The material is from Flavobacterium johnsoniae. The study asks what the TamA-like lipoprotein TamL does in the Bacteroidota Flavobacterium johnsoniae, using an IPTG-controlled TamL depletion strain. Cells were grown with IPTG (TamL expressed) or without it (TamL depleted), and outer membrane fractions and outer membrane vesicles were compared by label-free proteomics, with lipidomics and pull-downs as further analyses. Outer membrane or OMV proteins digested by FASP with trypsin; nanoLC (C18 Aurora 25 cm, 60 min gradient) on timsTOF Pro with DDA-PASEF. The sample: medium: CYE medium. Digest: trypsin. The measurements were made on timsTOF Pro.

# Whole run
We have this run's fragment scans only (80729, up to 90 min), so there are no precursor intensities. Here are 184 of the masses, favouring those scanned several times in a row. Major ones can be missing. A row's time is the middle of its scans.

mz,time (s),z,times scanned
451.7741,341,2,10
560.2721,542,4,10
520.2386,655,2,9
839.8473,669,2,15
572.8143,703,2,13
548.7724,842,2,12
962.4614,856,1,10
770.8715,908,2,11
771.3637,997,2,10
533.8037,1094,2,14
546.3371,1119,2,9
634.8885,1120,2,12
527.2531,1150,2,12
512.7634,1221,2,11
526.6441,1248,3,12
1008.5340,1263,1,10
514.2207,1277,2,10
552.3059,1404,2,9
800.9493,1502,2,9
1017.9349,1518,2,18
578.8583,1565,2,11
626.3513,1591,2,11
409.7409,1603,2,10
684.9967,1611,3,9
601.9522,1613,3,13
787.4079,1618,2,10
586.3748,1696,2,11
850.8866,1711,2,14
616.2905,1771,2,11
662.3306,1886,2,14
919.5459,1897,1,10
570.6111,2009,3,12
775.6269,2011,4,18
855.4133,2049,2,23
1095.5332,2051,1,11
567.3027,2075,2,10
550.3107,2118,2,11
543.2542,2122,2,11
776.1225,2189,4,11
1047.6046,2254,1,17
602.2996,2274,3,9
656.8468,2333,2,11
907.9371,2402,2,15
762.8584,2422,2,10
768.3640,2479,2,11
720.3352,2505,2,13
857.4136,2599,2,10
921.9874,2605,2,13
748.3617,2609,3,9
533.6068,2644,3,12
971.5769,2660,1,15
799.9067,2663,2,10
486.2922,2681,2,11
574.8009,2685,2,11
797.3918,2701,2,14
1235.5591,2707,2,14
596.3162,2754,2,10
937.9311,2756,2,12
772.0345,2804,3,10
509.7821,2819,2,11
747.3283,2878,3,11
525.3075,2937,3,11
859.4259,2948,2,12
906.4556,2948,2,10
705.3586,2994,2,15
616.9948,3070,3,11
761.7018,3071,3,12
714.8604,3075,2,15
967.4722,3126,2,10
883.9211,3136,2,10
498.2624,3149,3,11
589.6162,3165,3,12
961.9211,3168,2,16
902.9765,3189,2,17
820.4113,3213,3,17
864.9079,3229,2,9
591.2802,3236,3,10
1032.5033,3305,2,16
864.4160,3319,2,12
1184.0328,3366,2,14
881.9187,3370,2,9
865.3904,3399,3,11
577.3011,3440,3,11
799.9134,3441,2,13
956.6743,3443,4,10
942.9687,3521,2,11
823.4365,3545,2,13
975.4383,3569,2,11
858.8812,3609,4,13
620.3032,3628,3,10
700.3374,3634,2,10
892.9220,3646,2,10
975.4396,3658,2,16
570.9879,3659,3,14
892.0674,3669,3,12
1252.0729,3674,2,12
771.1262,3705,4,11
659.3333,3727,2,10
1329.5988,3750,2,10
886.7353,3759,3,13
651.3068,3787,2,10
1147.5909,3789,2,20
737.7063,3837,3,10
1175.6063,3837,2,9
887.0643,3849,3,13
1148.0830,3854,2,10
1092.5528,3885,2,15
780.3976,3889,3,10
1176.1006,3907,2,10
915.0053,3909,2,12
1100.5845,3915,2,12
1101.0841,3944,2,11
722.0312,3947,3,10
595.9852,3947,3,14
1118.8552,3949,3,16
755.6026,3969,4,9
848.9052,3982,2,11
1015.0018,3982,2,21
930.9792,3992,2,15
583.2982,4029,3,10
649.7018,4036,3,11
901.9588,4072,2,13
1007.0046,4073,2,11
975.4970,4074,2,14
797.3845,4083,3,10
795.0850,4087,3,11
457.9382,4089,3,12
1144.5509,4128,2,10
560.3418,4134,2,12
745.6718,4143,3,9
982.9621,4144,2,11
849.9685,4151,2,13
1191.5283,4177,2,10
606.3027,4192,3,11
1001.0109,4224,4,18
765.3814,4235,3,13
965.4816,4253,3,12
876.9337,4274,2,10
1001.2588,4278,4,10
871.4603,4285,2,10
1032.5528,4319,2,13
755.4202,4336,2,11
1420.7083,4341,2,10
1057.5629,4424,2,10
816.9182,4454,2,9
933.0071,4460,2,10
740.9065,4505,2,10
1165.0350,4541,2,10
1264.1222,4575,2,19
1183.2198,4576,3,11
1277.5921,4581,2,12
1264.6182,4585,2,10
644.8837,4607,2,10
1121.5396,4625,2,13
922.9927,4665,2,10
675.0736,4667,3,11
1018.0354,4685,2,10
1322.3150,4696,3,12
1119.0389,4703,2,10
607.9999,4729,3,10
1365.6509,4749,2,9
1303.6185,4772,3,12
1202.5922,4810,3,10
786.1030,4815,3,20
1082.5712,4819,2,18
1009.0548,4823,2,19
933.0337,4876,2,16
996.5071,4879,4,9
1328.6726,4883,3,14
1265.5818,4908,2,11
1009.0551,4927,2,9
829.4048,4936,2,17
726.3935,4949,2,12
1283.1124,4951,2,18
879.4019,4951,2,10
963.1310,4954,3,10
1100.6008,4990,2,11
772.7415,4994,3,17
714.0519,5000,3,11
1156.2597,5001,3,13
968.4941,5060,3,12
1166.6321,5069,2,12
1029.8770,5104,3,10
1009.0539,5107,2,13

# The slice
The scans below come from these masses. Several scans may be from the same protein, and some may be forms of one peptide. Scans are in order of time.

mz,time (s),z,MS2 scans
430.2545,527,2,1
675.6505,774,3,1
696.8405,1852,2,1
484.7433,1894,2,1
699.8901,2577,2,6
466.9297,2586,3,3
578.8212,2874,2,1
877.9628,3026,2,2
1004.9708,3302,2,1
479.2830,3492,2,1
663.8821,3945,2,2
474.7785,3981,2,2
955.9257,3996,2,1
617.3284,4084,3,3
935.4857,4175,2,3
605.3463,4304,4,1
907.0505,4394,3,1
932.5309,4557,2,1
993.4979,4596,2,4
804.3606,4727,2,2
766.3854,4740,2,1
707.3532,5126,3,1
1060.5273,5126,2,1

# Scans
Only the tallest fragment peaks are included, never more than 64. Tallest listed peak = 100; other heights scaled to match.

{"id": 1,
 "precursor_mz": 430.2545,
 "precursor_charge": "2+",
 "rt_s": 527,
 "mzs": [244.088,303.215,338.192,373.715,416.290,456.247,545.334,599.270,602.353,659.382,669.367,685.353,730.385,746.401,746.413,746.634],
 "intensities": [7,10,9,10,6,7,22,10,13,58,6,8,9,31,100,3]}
Peptide candidates: {"LSGGELKR": 0.99}
From: ATP-binding cassette, subfamily F, uup (SAMN05444388_102577, A0A1M5JKT1)
Annotated peaks: 303.215 [y2]; 416.290 [y3]; 545.334 [y4]; 602.353 [y5]; 659.382 [y6]; 746.413 [y7]; 373.715 [y7++]

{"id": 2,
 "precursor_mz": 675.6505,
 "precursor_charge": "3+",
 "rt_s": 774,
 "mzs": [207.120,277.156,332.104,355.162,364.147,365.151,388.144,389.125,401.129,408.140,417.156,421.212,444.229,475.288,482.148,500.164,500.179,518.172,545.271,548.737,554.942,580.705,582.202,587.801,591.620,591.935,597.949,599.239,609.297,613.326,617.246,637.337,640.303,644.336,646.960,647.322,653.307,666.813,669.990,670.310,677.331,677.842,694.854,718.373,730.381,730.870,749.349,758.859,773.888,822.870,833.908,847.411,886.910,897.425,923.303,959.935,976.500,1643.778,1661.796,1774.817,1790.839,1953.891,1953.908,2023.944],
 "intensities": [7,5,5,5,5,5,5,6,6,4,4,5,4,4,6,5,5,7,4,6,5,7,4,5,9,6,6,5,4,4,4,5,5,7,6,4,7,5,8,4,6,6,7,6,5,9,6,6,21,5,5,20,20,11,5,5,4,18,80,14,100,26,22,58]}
Peptide candidates: {"AYEDSADVAQKEENKAEK": 0.99}
From: ATP-binding cassette, subfamily F, uup (SAMN05444388_102577, A0A1M5JKT1)
Annotated peaks: 475.288 [y4]; 718.373 [y6]; 847.411 [y7]; 587.801 [y10++]; 637.337 [y11++]; 694.854 [y12++]; 730.381 [y13++]; 773.888 [y14++]; 1661.796 [y15]; 1790.839 [y16]; 1953.908 [y17]; 364.147 [b3]; 1643.778 [y15-H2O]; 886.910 [y16-H2O++]; 408.140 [internal YED]

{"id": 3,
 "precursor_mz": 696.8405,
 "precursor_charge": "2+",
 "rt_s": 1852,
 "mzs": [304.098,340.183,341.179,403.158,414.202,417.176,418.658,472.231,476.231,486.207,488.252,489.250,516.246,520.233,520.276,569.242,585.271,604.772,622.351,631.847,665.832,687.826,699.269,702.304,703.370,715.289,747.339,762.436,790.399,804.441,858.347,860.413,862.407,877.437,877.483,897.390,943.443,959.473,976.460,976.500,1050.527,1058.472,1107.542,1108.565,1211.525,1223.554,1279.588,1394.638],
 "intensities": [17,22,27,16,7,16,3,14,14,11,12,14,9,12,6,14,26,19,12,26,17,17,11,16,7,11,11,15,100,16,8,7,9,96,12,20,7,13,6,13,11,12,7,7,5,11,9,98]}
Peptide candidates: {"IGDMVSSGTINGNK": 0.99}
From: Heavy metal translocating P-type ATPase (Fjoh_3074, A5FFC0)
Annotated peaks: 703.370 [y7]; 790.399 [y8]; 877.437 [y9]; 976.500 [y10]; 1107.542 [y11]; 1279.588 [y13]; 417.176 [b4]; 516.246 [b5]; 747.339 [b8]; 860.413 [y9-NH3]; 959.473 [y10-NH3]; 585.271 [b6-H2O]; 943.443 [b10-H2O]; 1058.472 [b11-NH3]; 488.252 [a5]; 687.826 [p-H2O++]

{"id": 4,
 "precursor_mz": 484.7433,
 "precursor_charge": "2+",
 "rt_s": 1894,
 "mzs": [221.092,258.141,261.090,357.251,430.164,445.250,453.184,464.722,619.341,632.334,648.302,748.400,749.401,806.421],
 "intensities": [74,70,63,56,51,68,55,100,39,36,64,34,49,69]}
Peptide candidates: {"YGEMLVEK": 0.90}
From: GTP cyclohydrolase 1 (folE, A5FHM7)
Annotated peaks: 619.341 [y5]; 748.400 [y6]; 221.092 [b2]; 258.141 [y2-H2O]

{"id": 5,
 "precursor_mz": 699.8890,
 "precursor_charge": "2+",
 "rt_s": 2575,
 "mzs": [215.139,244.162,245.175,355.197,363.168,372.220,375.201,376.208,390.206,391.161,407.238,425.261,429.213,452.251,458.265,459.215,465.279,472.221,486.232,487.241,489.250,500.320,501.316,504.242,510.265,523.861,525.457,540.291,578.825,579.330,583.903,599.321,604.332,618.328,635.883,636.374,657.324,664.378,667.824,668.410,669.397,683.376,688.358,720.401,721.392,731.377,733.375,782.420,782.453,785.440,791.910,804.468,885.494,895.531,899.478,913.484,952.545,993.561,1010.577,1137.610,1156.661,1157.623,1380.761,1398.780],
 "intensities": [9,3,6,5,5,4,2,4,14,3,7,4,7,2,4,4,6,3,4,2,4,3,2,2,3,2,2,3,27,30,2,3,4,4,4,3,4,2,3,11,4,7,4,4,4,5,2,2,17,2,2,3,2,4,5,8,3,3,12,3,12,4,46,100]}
Peptide candidates: {"EIFGGLNPAKQPK": 0.99}
From: GTP cyclohydrolase 1 (folE, A5FHM7)
Annotated peaks: 244.162 [y2]; 372.220 [y3]; 500.320 [y4]; 668.410 [y6]; 782.453 [y7]; 895.531 [y8]; 952.545 [y9]; 1156.661 [y11]; 578.825 [y11++]; 390.206 [b3]; 504.242 [b5]; 731.377 [b7]; 899.478 [b9]; 355.197 [y3-NH3]; 429.213 [b4-H2O]; 486.232 [b5-H2O]; 599.321 [b6-H2O]; 1137.610 [b11-H2O]; 618.328 [b12-NH3++]; 215.139 [a2]; 1398.780 [p]; 375.201 [internal IFGG]; 579.330 [y11++ 13C]

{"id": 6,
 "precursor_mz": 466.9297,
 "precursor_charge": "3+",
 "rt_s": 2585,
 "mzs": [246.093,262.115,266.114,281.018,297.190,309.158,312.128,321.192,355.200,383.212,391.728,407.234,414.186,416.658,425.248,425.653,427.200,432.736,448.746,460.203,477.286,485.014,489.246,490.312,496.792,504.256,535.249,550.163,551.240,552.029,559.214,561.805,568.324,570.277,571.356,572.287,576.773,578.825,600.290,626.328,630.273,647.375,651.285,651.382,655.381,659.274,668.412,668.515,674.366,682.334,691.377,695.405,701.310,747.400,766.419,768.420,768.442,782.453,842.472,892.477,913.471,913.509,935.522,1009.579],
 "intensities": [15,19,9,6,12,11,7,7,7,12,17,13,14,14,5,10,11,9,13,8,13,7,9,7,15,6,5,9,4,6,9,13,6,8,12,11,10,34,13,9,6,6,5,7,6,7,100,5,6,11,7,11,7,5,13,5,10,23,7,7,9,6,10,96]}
The same neutral mass as scan 5, at another charge and at about the same time. Recurring here: that scan's y6, y7 and y11++.
Peptide candidates: {"EIFGGLNPAKQPK": 0.90}
From: GTP cyclohydrolase 1 (folE, A5FHM7)
Annotated peaks: 571.356 [y5]; 668.412 [y6]; 782.453 [y7]; 391.728 [y7++]; 1009.579 [y10]; 578.825 [y11++]; 355.200 [y3-NH3]; 651.382 [y6-NH3]; 383.212 [y7-NH3++]; 935.522 [y9-NH3]; 297.190 [internal PAK]; 425.248 [internal PAKQ]

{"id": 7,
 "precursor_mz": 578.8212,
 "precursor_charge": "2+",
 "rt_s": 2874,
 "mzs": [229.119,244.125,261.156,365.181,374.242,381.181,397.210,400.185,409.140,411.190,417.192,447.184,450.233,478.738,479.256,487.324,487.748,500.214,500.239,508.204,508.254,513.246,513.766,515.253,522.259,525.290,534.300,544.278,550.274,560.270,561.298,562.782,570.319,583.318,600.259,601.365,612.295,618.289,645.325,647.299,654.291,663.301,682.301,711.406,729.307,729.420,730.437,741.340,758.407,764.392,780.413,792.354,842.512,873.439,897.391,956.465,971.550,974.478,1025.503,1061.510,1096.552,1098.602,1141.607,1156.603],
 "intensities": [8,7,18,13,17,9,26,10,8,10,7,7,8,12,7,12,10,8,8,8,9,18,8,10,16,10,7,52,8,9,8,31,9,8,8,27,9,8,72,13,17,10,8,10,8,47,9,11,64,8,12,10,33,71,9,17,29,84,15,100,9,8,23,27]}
Peptide candidates: {"ANELQNIINK": 0.99}
From: ATP-binding cassette, subfamily F, uup (SAMN05444388_102577, A0A1M5JKT1)
Annotated peaks: 261.156 [y2]; 374.242 [y3]; 487.324 [y4]; 601.365 [y5]; 729.420 [y6]; 842.512 [y7]; 971.550 [y8]; 244.125 [y2-NH3]; 534.300 [y9-H2O++]; 411.190 [b4-NH3]

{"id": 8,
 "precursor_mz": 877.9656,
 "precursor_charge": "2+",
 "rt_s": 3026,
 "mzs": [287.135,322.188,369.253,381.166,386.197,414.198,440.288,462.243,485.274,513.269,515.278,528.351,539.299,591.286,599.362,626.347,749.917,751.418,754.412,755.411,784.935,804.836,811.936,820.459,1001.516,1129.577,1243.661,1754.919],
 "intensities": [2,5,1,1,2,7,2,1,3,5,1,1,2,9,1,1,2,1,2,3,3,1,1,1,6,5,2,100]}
Peptide candidates: not identified

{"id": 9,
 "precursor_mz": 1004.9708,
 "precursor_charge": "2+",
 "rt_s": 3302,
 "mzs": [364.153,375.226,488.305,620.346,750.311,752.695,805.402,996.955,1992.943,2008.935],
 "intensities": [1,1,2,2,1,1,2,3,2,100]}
Peptide candidates: {"ASTFDNNYKYGEMLVEK": 0.90}
From: GTP cyclohydrolase 1 (folE, A5FHM7)
Annotated peaks: 375.226 [y3]; 488.305 [y4]; 805.402 [y7]; 750.311 [b7]; 2008.935 [p]

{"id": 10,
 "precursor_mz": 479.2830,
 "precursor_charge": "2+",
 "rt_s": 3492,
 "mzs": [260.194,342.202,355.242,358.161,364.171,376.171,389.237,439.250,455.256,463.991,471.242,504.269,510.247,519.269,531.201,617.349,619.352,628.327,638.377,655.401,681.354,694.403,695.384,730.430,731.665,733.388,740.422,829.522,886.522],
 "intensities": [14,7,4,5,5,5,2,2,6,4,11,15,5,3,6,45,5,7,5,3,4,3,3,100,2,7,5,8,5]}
Peptide candidates: {"AGVLLDELK": 0.99}
From: Mannose-1-phosphate guanylyltransferase (GDP) (Fjoh_0355, A5FN33)
Annotated peaks: 260.194 [y2]; 389.237 [y3]; 504.269 [y4]; 617.349 [y5]; 730.430 [y6]; 886.522 [y8]; 342.202 [internal LLD]; 358.161 [internal LDE]; 471.242 [internal LLDE]

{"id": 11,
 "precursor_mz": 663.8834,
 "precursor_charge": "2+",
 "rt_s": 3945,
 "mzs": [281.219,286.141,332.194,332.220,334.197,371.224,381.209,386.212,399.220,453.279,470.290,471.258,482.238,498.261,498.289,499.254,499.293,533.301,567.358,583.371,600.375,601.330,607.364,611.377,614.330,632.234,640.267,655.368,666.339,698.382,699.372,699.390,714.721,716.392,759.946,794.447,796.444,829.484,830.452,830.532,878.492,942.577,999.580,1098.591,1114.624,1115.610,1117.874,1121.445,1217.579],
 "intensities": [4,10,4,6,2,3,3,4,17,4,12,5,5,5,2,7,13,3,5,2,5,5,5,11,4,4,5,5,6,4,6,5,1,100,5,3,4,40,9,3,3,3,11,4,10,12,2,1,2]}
Peptide candidates: {"VLDGLLPSTVNAK": 0.99}
From: Amidinotransferase (SAMN05444388_103355, A0A1M5L6I0)
Annotated peaks: 332.194 [y3]; 716.392 [y7]; 829.484 [y8]; 942.577 [y9]; 999.580 [y10]; 1114.624 [y11]; 498.289 [b5]; 611.377 [b6]; 601.330 [y6-H2O]; 698.382 [y7-H2O]; 699.372 [y7-NH3]; 878.492 [b9-H2O]; 655.368 [p-NH3++]; 286.141 [internal LDG]; 499.254 [internal PSTVN]

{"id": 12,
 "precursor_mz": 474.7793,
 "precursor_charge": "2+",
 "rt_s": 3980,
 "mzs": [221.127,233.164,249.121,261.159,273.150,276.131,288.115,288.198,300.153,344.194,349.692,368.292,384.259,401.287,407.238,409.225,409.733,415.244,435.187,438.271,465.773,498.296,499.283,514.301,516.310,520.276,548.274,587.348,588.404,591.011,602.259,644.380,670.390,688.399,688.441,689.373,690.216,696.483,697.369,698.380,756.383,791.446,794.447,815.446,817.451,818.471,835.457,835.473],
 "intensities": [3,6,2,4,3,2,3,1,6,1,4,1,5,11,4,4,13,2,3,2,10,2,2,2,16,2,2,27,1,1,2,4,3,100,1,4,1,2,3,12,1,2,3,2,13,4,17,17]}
Peptide candidates: {"LFTADLLR": 0.99}
From: asparagine synthase (glutamine-hydrolyzing) (SAMN05444388_1069, A0A1M5PR54)
Annotated peaks: 288.198 [y2]; 401.287 [y3]; 516.310 [y4]; 587.348 [y5]; 688.399 [y6]; 835.473 [y7]; 261.159 [b2]; 548.274 [b5]; 384.259 [y3-NH3]; 498.296 [y4-H2O]; 499.283 [y4-NH3]; 670.390 [y6-H2O]; 817.451 [y7-H2O]; 409.225 [y7-H2O++]; 344.194 [b3-H2O]; 233.164 [a2]; 520.276 [a5]; 465.773 [p-H2O++]; 300.153 [internal ADL]; 435.187 [internal FTAD]

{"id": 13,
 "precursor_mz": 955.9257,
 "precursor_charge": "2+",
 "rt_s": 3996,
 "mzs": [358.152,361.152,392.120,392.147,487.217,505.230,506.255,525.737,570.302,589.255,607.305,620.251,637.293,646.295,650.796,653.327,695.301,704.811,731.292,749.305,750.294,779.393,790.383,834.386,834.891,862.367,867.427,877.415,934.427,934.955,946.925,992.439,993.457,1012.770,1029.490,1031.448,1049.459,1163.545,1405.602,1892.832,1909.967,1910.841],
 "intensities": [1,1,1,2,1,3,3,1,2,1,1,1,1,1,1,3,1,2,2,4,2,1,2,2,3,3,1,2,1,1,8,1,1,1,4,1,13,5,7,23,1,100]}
Peptide candidates: {"EDFLDEIGDSHFSSNAK": 0.99}
From: GTP cyclohydrolase 1 (folE, A5FHM7)
Annotated peaks: 506.255 [y5]; 653.327 [y6]; 790.383 [y7]; 877.415 [y8]; 992.439 [y9]; 1049.459 [y10]; 646.295 [y12++]; 392.147 [b3]; 505.230 [b4]; 620.251 [b5]; 749.305 [b6]; 862.367 [b7]; 1405.602 [b12]; 1031.448 [y10-H2O]; 637.293 [y12-H2O++]; 695.301 [y13-NH3++]; 487.217 [b4-H2O]; 731.292 [b6-H2O]; 834.386 [a7]; 946.925 [p-H2O++]; 1910.841 [p]

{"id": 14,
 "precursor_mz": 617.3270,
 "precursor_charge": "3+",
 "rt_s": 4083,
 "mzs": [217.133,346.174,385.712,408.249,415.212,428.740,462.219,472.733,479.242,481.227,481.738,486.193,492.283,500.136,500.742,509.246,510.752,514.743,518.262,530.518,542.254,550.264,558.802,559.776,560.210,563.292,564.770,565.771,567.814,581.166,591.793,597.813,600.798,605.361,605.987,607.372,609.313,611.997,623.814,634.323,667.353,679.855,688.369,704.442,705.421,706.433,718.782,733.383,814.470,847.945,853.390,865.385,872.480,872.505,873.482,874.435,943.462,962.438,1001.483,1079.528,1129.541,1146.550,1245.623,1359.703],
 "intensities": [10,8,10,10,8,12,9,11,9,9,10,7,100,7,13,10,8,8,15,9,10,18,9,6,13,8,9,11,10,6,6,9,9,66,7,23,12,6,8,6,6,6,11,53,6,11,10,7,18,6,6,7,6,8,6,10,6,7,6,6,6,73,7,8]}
Peptide candidates: {"YTLINQNNPSLSKTEK": 0.90}
From: Outer membrane protein beta-barrel domain-containing protein (Fjoh_2719, A5FGC5)
Annotated peaks: 705.421 [y6]; 1245.623 [y11]; 1359.703 [y12]; 733.383 [b6]; 872.480 [y8-NH3]; 943.462 [b8-H2O]; 873.482 [y8-NH3 13C]

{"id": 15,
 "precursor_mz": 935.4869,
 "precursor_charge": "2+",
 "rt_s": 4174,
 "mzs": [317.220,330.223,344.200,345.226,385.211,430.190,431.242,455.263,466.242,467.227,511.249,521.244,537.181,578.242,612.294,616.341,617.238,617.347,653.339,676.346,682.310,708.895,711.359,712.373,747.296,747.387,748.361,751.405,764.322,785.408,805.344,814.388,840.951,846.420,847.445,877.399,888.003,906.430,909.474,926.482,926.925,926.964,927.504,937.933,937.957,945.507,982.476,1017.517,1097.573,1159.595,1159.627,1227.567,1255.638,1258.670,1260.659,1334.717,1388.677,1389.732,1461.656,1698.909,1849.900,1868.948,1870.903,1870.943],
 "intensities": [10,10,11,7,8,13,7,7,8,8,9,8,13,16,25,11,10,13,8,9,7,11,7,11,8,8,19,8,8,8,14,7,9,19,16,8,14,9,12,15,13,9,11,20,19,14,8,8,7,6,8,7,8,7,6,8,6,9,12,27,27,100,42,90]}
Peptide candidates: {"GNPTIEVDVVTEN[Deamidated]GVLGR": 0.65, "anything else": 0.35}
From: Enolase (eno, A5FN12), if the peptide is right
Annotated peaks: 345.226 [y3]; 616.341 [y6]; 846.420 [y8]; 945.507 [y9]; 1159.595 [y11]; 1258.670 [y12]; 1698.909 [y16]; 612.294 [b6]; 711.359 [b7]; 927.504 [y9-H2O]; 840.951 [y16-H2O++]; 926.482 [p-H2O++]; 926.964 [p-NH3++]

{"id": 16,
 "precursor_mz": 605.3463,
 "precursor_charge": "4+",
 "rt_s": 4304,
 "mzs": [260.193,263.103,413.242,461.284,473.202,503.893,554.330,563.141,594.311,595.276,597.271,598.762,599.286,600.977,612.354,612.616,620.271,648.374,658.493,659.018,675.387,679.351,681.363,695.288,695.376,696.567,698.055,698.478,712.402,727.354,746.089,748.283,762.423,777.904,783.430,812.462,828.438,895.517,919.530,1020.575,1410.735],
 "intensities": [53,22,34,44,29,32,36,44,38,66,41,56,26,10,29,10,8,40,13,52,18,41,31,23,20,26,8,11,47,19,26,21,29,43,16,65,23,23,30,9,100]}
Peptide candidates: {"LAPTQATLVIDGGDKIISIHDIK": 0.90}
From: Heavy metal translocating P-type ATPase (Fjoh_3074, A5FFC0)
Annotated peaks: 260.193 [y2]; 712.402 [y6]; 413.242 [y7++]; 648.374 [y12++]; 1410.735 [y13]; 762.423 [y14++]; 895.517 [b9]; 695.376 [y6-NH3]

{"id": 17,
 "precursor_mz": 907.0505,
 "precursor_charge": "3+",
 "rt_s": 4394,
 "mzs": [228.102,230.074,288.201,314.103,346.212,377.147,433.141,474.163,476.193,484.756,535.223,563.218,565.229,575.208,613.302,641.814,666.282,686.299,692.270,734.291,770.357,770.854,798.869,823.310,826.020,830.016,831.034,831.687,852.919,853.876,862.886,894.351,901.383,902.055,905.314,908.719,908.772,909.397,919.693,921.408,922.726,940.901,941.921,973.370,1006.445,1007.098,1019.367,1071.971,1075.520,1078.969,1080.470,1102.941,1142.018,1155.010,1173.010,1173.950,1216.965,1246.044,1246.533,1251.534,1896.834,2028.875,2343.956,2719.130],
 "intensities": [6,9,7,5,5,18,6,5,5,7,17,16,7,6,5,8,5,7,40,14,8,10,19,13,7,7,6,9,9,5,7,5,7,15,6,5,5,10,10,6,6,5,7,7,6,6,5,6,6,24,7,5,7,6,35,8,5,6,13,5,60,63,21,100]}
Peptide candidates: {"DNFWEMGDQGPC[Carbamidomethyl]GPC[Carbamidomethyl]SEIHVDLR": 0.99}
From: Alanine--tRNA ligase (alaS, A5FIP9)
Annotated peaks: 288.201 [y2]; 484.756 [y8++]; 613.302 [y10++]; 641.814 [y11++]; 770.357 [y13++]; 798.869 [y14++]; 862.886 [y15++]; 1896.834 [y17]; 1078.969 [y19++]; 230.074 [b2]; 377.147 [b3]; 563.218 [b4]; 692.270 [b5]; 823.310 [b6]; 853.876 [y15-H2O++]; 901.383 [p-NH3+++]; 2719.130 [p]; 433.141 [internal EMGD]; 474.163 [internal PC[Carbamidomethyl]SE]; 770.854 [y13++ 13C]

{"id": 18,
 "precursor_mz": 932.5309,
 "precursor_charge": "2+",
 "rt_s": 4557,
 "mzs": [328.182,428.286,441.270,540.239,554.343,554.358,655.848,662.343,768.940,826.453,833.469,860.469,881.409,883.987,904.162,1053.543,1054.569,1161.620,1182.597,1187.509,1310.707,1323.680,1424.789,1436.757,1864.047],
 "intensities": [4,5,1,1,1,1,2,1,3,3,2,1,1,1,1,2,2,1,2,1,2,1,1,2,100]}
Peptide candidates: {"VIDIIKEYGEYIPLAK": 0.99}
From: ATP-binding cassette, subfamily F, uup (SAMN05444388_102577, A0A1M5JKT1)
Annotated peaks: 428.286 [y4]; 833.469 [y7]; 1053.543 [y9]; 1182.597 [y10]; 1310.707 [y11]; 655.848 [y11++]; 768.940 [y13++]; 826.453 [y14++]; 328.182 [b3]; 441.270 [b4]; 554.358 [b5]; 1323.680 [b11]; 662.343 [b11++]; 1436.757 [b12]; 1864.047 [p]

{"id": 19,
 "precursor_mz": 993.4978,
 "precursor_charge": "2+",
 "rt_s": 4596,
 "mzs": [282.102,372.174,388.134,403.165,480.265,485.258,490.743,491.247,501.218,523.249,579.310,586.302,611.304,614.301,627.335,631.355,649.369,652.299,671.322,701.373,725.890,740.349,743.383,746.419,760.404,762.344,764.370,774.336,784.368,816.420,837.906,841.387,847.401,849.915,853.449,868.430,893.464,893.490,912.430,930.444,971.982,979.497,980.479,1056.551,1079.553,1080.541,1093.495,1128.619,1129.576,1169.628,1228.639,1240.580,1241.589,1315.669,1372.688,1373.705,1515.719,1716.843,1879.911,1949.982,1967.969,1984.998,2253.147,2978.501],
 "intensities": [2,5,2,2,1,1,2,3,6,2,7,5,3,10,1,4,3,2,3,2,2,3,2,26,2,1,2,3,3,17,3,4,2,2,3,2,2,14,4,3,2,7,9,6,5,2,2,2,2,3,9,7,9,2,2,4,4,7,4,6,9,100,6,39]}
Peptide candidates: {"IEEELGSTAYFPGLNAFK": 0.99}
From: Enolase (eno, A5FN12)
Annotated peaks: 649.369 [y6]; 746.419 [y7]; 893.490 [y8]; 1056.551 [y9]; 1228.639 [y11]; 1315.669 [y12]; 1372.688 [y13]; 743.383 [y14++]; 372.174 [b3]; 501.218 [b4]; 614.301 [b5]; 671.322 [b6]; 930.444 [b9]; 1093.495 [b10]; 1240.580 [b11]; 740.349 [b7-H2O]; 841.387 [b8-H2O]; 912.430 [b9-H2O]; 388.134 [internal EEE]; 1241.589 [b11 13C]

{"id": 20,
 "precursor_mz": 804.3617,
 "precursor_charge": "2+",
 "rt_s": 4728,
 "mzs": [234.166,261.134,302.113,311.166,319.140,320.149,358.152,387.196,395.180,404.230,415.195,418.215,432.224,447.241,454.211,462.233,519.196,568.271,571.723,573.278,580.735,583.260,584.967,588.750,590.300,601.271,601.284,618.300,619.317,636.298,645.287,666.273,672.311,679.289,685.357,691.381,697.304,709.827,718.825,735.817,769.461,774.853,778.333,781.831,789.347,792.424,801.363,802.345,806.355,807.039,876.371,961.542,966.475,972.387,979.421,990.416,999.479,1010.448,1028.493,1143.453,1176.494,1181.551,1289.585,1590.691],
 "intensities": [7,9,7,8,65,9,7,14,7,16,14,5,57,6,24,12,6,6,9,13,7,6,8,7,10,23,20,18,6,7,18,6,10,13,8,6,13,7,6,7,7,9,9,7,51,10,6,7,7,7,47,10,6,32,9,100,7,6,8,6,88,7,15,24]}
Peptide candidates: {"GNFLWNSGMFC[Carbamidomethyl]FK": 0.99}
From: Mannose-1-phosphate guanylyltransferase (GDP) (Fjoh_0355, A5FN33)
Annotated peaks: 454.211 [y3]; 601.284 [y4]; 789.347 [y6]; 395.180 [y6++]; 876.371 [y7]; 990.416 [y8]; 1176.494 [y9]; 588.750 [y9++]; 1289.585 [y10]; 645.287 [y10++]; 718.825 [y11++]; 319.140 [b3]; 432.224 [b4]; 618.300 [b5]; 636.298 [y10-H2O++]; 709.827 [y11-H2O++]; 302.113 [b3-NH3]; 415.195 [b4-NH3]; 601.271 [b5-NH3]; 801.363 [b7-H2O]; 802.345 [b7-NH3]; 404.230 [a4]; 447.241 [internal FLW]

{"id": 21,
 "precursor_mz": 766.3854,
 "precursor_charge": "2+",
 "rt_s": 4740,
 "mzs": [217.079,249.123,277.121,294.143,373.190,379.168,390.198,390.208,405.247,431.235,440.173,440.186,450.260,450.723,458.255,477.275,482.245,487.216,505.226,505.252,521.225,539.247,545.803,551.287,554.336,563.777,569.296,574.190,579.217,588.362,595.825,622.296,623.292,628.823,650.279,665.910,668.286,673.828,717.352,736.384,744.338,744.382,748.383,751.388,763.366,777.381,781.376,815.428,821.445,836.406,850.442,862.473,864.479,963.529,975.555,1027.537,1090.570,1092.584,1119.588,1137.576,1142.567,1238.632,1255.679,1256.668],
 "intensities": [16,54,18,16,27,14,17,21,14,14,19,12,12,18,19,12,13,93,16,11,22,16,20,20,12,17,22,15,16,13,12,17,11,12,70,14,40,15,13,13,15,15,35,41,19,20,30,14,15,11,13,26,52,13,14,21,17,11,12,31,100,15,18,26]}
Peptide candidates: {"EFLDYIKLDTQF": 0.99}
From: GTP cyclohydrolase 1 (folE, A5FHM7)
Annotated peaks: 294.143 [y2]; 623.292 [y5]; 751.388 [y6]; 864.479 [y7]; 1027.537 [y8]; 1142.567 [y9]; 1255.679 [y10]; 277.121 [b2]; 390.198 [b3]; 505.226 [b4]; 668.286 [b5]; 781.376 [b6]; 1137.576 [b9]; 569.296 [b9++]; 1238.632 [b10]; 487.216 [b4-H2O]; 650.279 [b5-H2O]; 763.366 [b6-H2O]; 1119.588 [b9-H2O]; 249.123 [a2]; 217.079 [internal DT]; 405.247 [internal YIK]; 458.255 [internal KLDT]; 539.247 [internal FLDY]

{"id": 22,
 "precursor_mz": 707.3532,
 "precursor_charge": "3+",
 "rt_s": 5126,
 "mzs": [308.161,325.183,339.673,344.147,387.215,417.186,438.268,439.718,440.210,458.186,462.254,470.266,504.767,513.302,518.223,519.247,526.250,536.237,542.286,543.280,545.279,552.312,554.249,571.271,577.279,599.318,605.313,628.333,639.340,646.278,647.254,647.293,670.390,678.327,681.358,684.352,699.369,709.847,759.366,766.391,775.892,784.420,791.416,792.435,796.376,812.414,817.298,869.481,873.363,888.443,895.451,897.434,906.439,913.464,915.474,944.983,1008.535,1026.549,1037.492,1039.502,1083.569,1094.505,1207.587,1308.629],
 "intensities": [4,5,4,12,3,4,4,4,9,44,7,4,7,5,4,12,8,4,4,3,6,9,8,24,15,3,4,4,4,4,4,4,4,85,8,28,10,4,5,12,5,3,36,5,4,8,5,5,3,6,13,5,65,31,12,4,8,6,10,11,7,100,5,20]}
Peptide candidates: {"DVENILQTLGMDLTDDSIK": 0.99}
From: GTP cyclohydrolase 1 (folE, A5FHM7)
Annotated peaks: 462.254 [y4]; 577.279 [y5]; 678.327 [y6]; 339.673 [y6++]; 791.416 [y7]; 906.439 [y8]; 1037.492 [y9]; 519.247 [y9++]; 1094.505 [y10]; 1207.587 [y11]; 1308.629 [y12]; 344.147 [b3]; 458.186 [b4]; 571.271 [b5]; 684.352 [b6]; 812.414 [b7]; 913.464 [b8]; 1026.549 [b9]; 1083.569 [b10]; 888.443 [y8-H2O]; 709.847 [y13-H2O++]; 766.391 [y14-H2O++]; 554.249 [b5-NH3]; 895.451 [b8-H2O]; 1008.535 [b9-H2O]; 543.280 [a5]; 784.420 [a7]

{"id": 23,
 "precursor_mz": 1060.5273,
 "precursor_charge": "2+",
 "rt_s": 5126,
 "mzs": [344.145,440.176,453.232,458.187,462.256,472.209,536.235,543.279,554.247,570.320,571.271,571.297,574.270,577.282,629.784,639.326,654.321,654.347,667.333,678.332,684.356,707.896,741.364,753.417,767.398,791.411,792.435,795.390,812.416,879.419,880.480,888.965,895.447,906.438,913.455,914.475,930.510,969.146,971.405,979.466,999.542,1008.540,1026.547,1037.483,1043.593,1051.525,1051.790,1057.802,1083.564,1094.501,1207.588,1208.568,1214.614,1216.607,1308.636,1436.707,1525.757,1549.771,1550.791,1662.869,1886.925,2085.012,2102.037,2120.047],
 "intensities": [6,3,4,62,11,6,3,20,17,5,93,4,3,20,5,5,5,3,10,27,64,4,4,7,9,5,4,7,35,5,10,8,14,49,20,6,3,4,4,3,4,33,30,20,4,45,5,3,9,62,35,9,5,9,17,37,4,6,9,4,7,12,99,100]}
The same neutral mass as scan 22, in a different charge state and at about the same time. Recurring here: scan 22's y5, y6, y7, y8, y9, y10, y11 and y12.
Peptide candidates: {"DVENILQTLGMDLTDDSIK": 0.99}
From: GTP cyclohydrolase 1 (folE, A5FHM7)
Annotated peaks: 462.256 [y4]; 577.282 [y5]; 678.332 [y6]; 791.411 [y7]; 906.438 [y8]; 1037.483 [y9]; 1094.501 [y10]; 1207.588 [y11]; 1308.636 [y12]; 1436.707 [y13]; 1549.771 [y14]; 1662.869 [y15]; 888.965 [y16++]; 344.145 [b3]; 458.187 [b4]; 571.271 [b5]; 684.356 [b6]; 812.416 [b7]; 913.455 [b8]; 1026.547 [b9]; 1083.564 [b10]; 1214.614 [b11]; 440.176 [b4-H2O]; 554.247 [b5-NH3]; 667.333 [b6-NH3]; 795.390 [b7-NH3]; 895.447 [b8-H2O]; 1008.540 [b9-H2O]; 1525.757 [b14-H2O]; 543.279 [a5]; 1051.525 [p-H2O++]; 2120.047 [p]

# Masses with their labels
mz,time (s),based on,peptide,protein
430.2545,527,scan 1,LSGGELKR,"ATP-binding cassette, subfamily F, uup (A0A1M5JKT1)"
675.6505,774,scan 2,AYEDSADVAQKEENKAEK,"ATP-binding cassette, subfamily F, uup (A0A1M5JKT1)"
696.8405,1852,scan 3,IGDMVSSGTINGNK,Heavy metal translocating P-type ATPase (A5FFC0)
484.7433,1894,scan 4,YGEMLVEK,folE
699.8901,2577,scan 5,EIFGGLNPAKQPK,folE
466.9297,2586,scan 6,EIFGGLNPAKQPK,folE
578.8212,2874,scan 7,ANELQNIINK,"ATP-binding cassette, subfamily F, uup (A0A1M5JKT1)"
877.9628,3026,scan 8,unassigned,-
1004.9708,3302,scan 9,ASTFDNNYKYGEMLVEK,folE
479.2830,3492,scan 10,AGVLLDELK,Mannose-1-phosphate guanylyltransferase (GDP) (A5FN33)
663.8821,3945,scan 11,VLDGLLPSTVNAK,Amidinotransferase (A0A1M5L6I0)
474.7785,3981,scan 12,LFTADLLR,asparagine synthase (glutamine-hydrolyzing) (A0A1M5PR54)
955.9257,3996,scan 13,EDFLDEIGDSHFSSNAK,folE
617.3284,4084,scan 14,YTLINQNNPSLSKTEK,Outer membrane protein beta-barrel domain-containing protein (A5FGC5)
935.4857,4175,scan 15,GNPTIEVDVVTEN[Deamidated]GVLGR (uncertain),"eno, if the peptide is right"
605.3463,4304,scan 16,LAPTQATLVIDGGDKIISIHDIK,Heavy metal translocating P-type ATPase (A5FFC0)
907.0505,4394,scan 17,DNFWEMGDQGPC[Carbamidomethyl]GPC[Carbamidomethyl]SEIHVDLR,alaS
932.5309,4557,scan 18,VIDIIKEYGEYIPLAK,"ATP-binding cassette, subfamily F, uup (A0A1M5JKT1)"
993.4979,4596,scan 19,IEEELGSTAYFPGLNAFK,eno
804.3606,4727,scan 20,GNFLWNSGMFC[Carbamidomethyl]FK,Mannose-1-phosphate guanylyltransferase (GDP) (A5FN33)
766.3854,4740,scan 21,EFLDYIKLDTQF,folE
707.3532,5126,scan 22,DVENILQTLGMDLTDDSIK,folE
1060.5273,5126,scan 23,DVENILQTLGMDLTDDSIK,folE

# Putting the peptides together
- Scans 1, 2, 7 and 18: 4 peptides of ATP-binding cassette, subfamily F, uup (SAMN05444388_102577, A0A1M5JKT1). These scans cover residues 393-408, 435-442, 522-539 and 594-603 of its 620 residues.
- Scans 3 and 16: 2 peptides of Heavy metal translocating P-type ATPase (Fjoh_3074, A5FFC0). These scans cover residues 331-353 and 395-408 of its 845 residues.
- Scans 4, 5, 6, 9, 13, 21, 22 and 23: 6 peptides of GTP cyclohydrolase 1 (folE, A5FHM7). These scans cover residues 5-21, 43-61, 74-103 and 212-223 of its 223 residues.
- Scans 10 and 20: 2 peptides of Mannose-1-phosphate guanylyltransferase (GDP) (Fjoh_0355, A5FN33). These scans cover residues 181-202 of its 335 residues.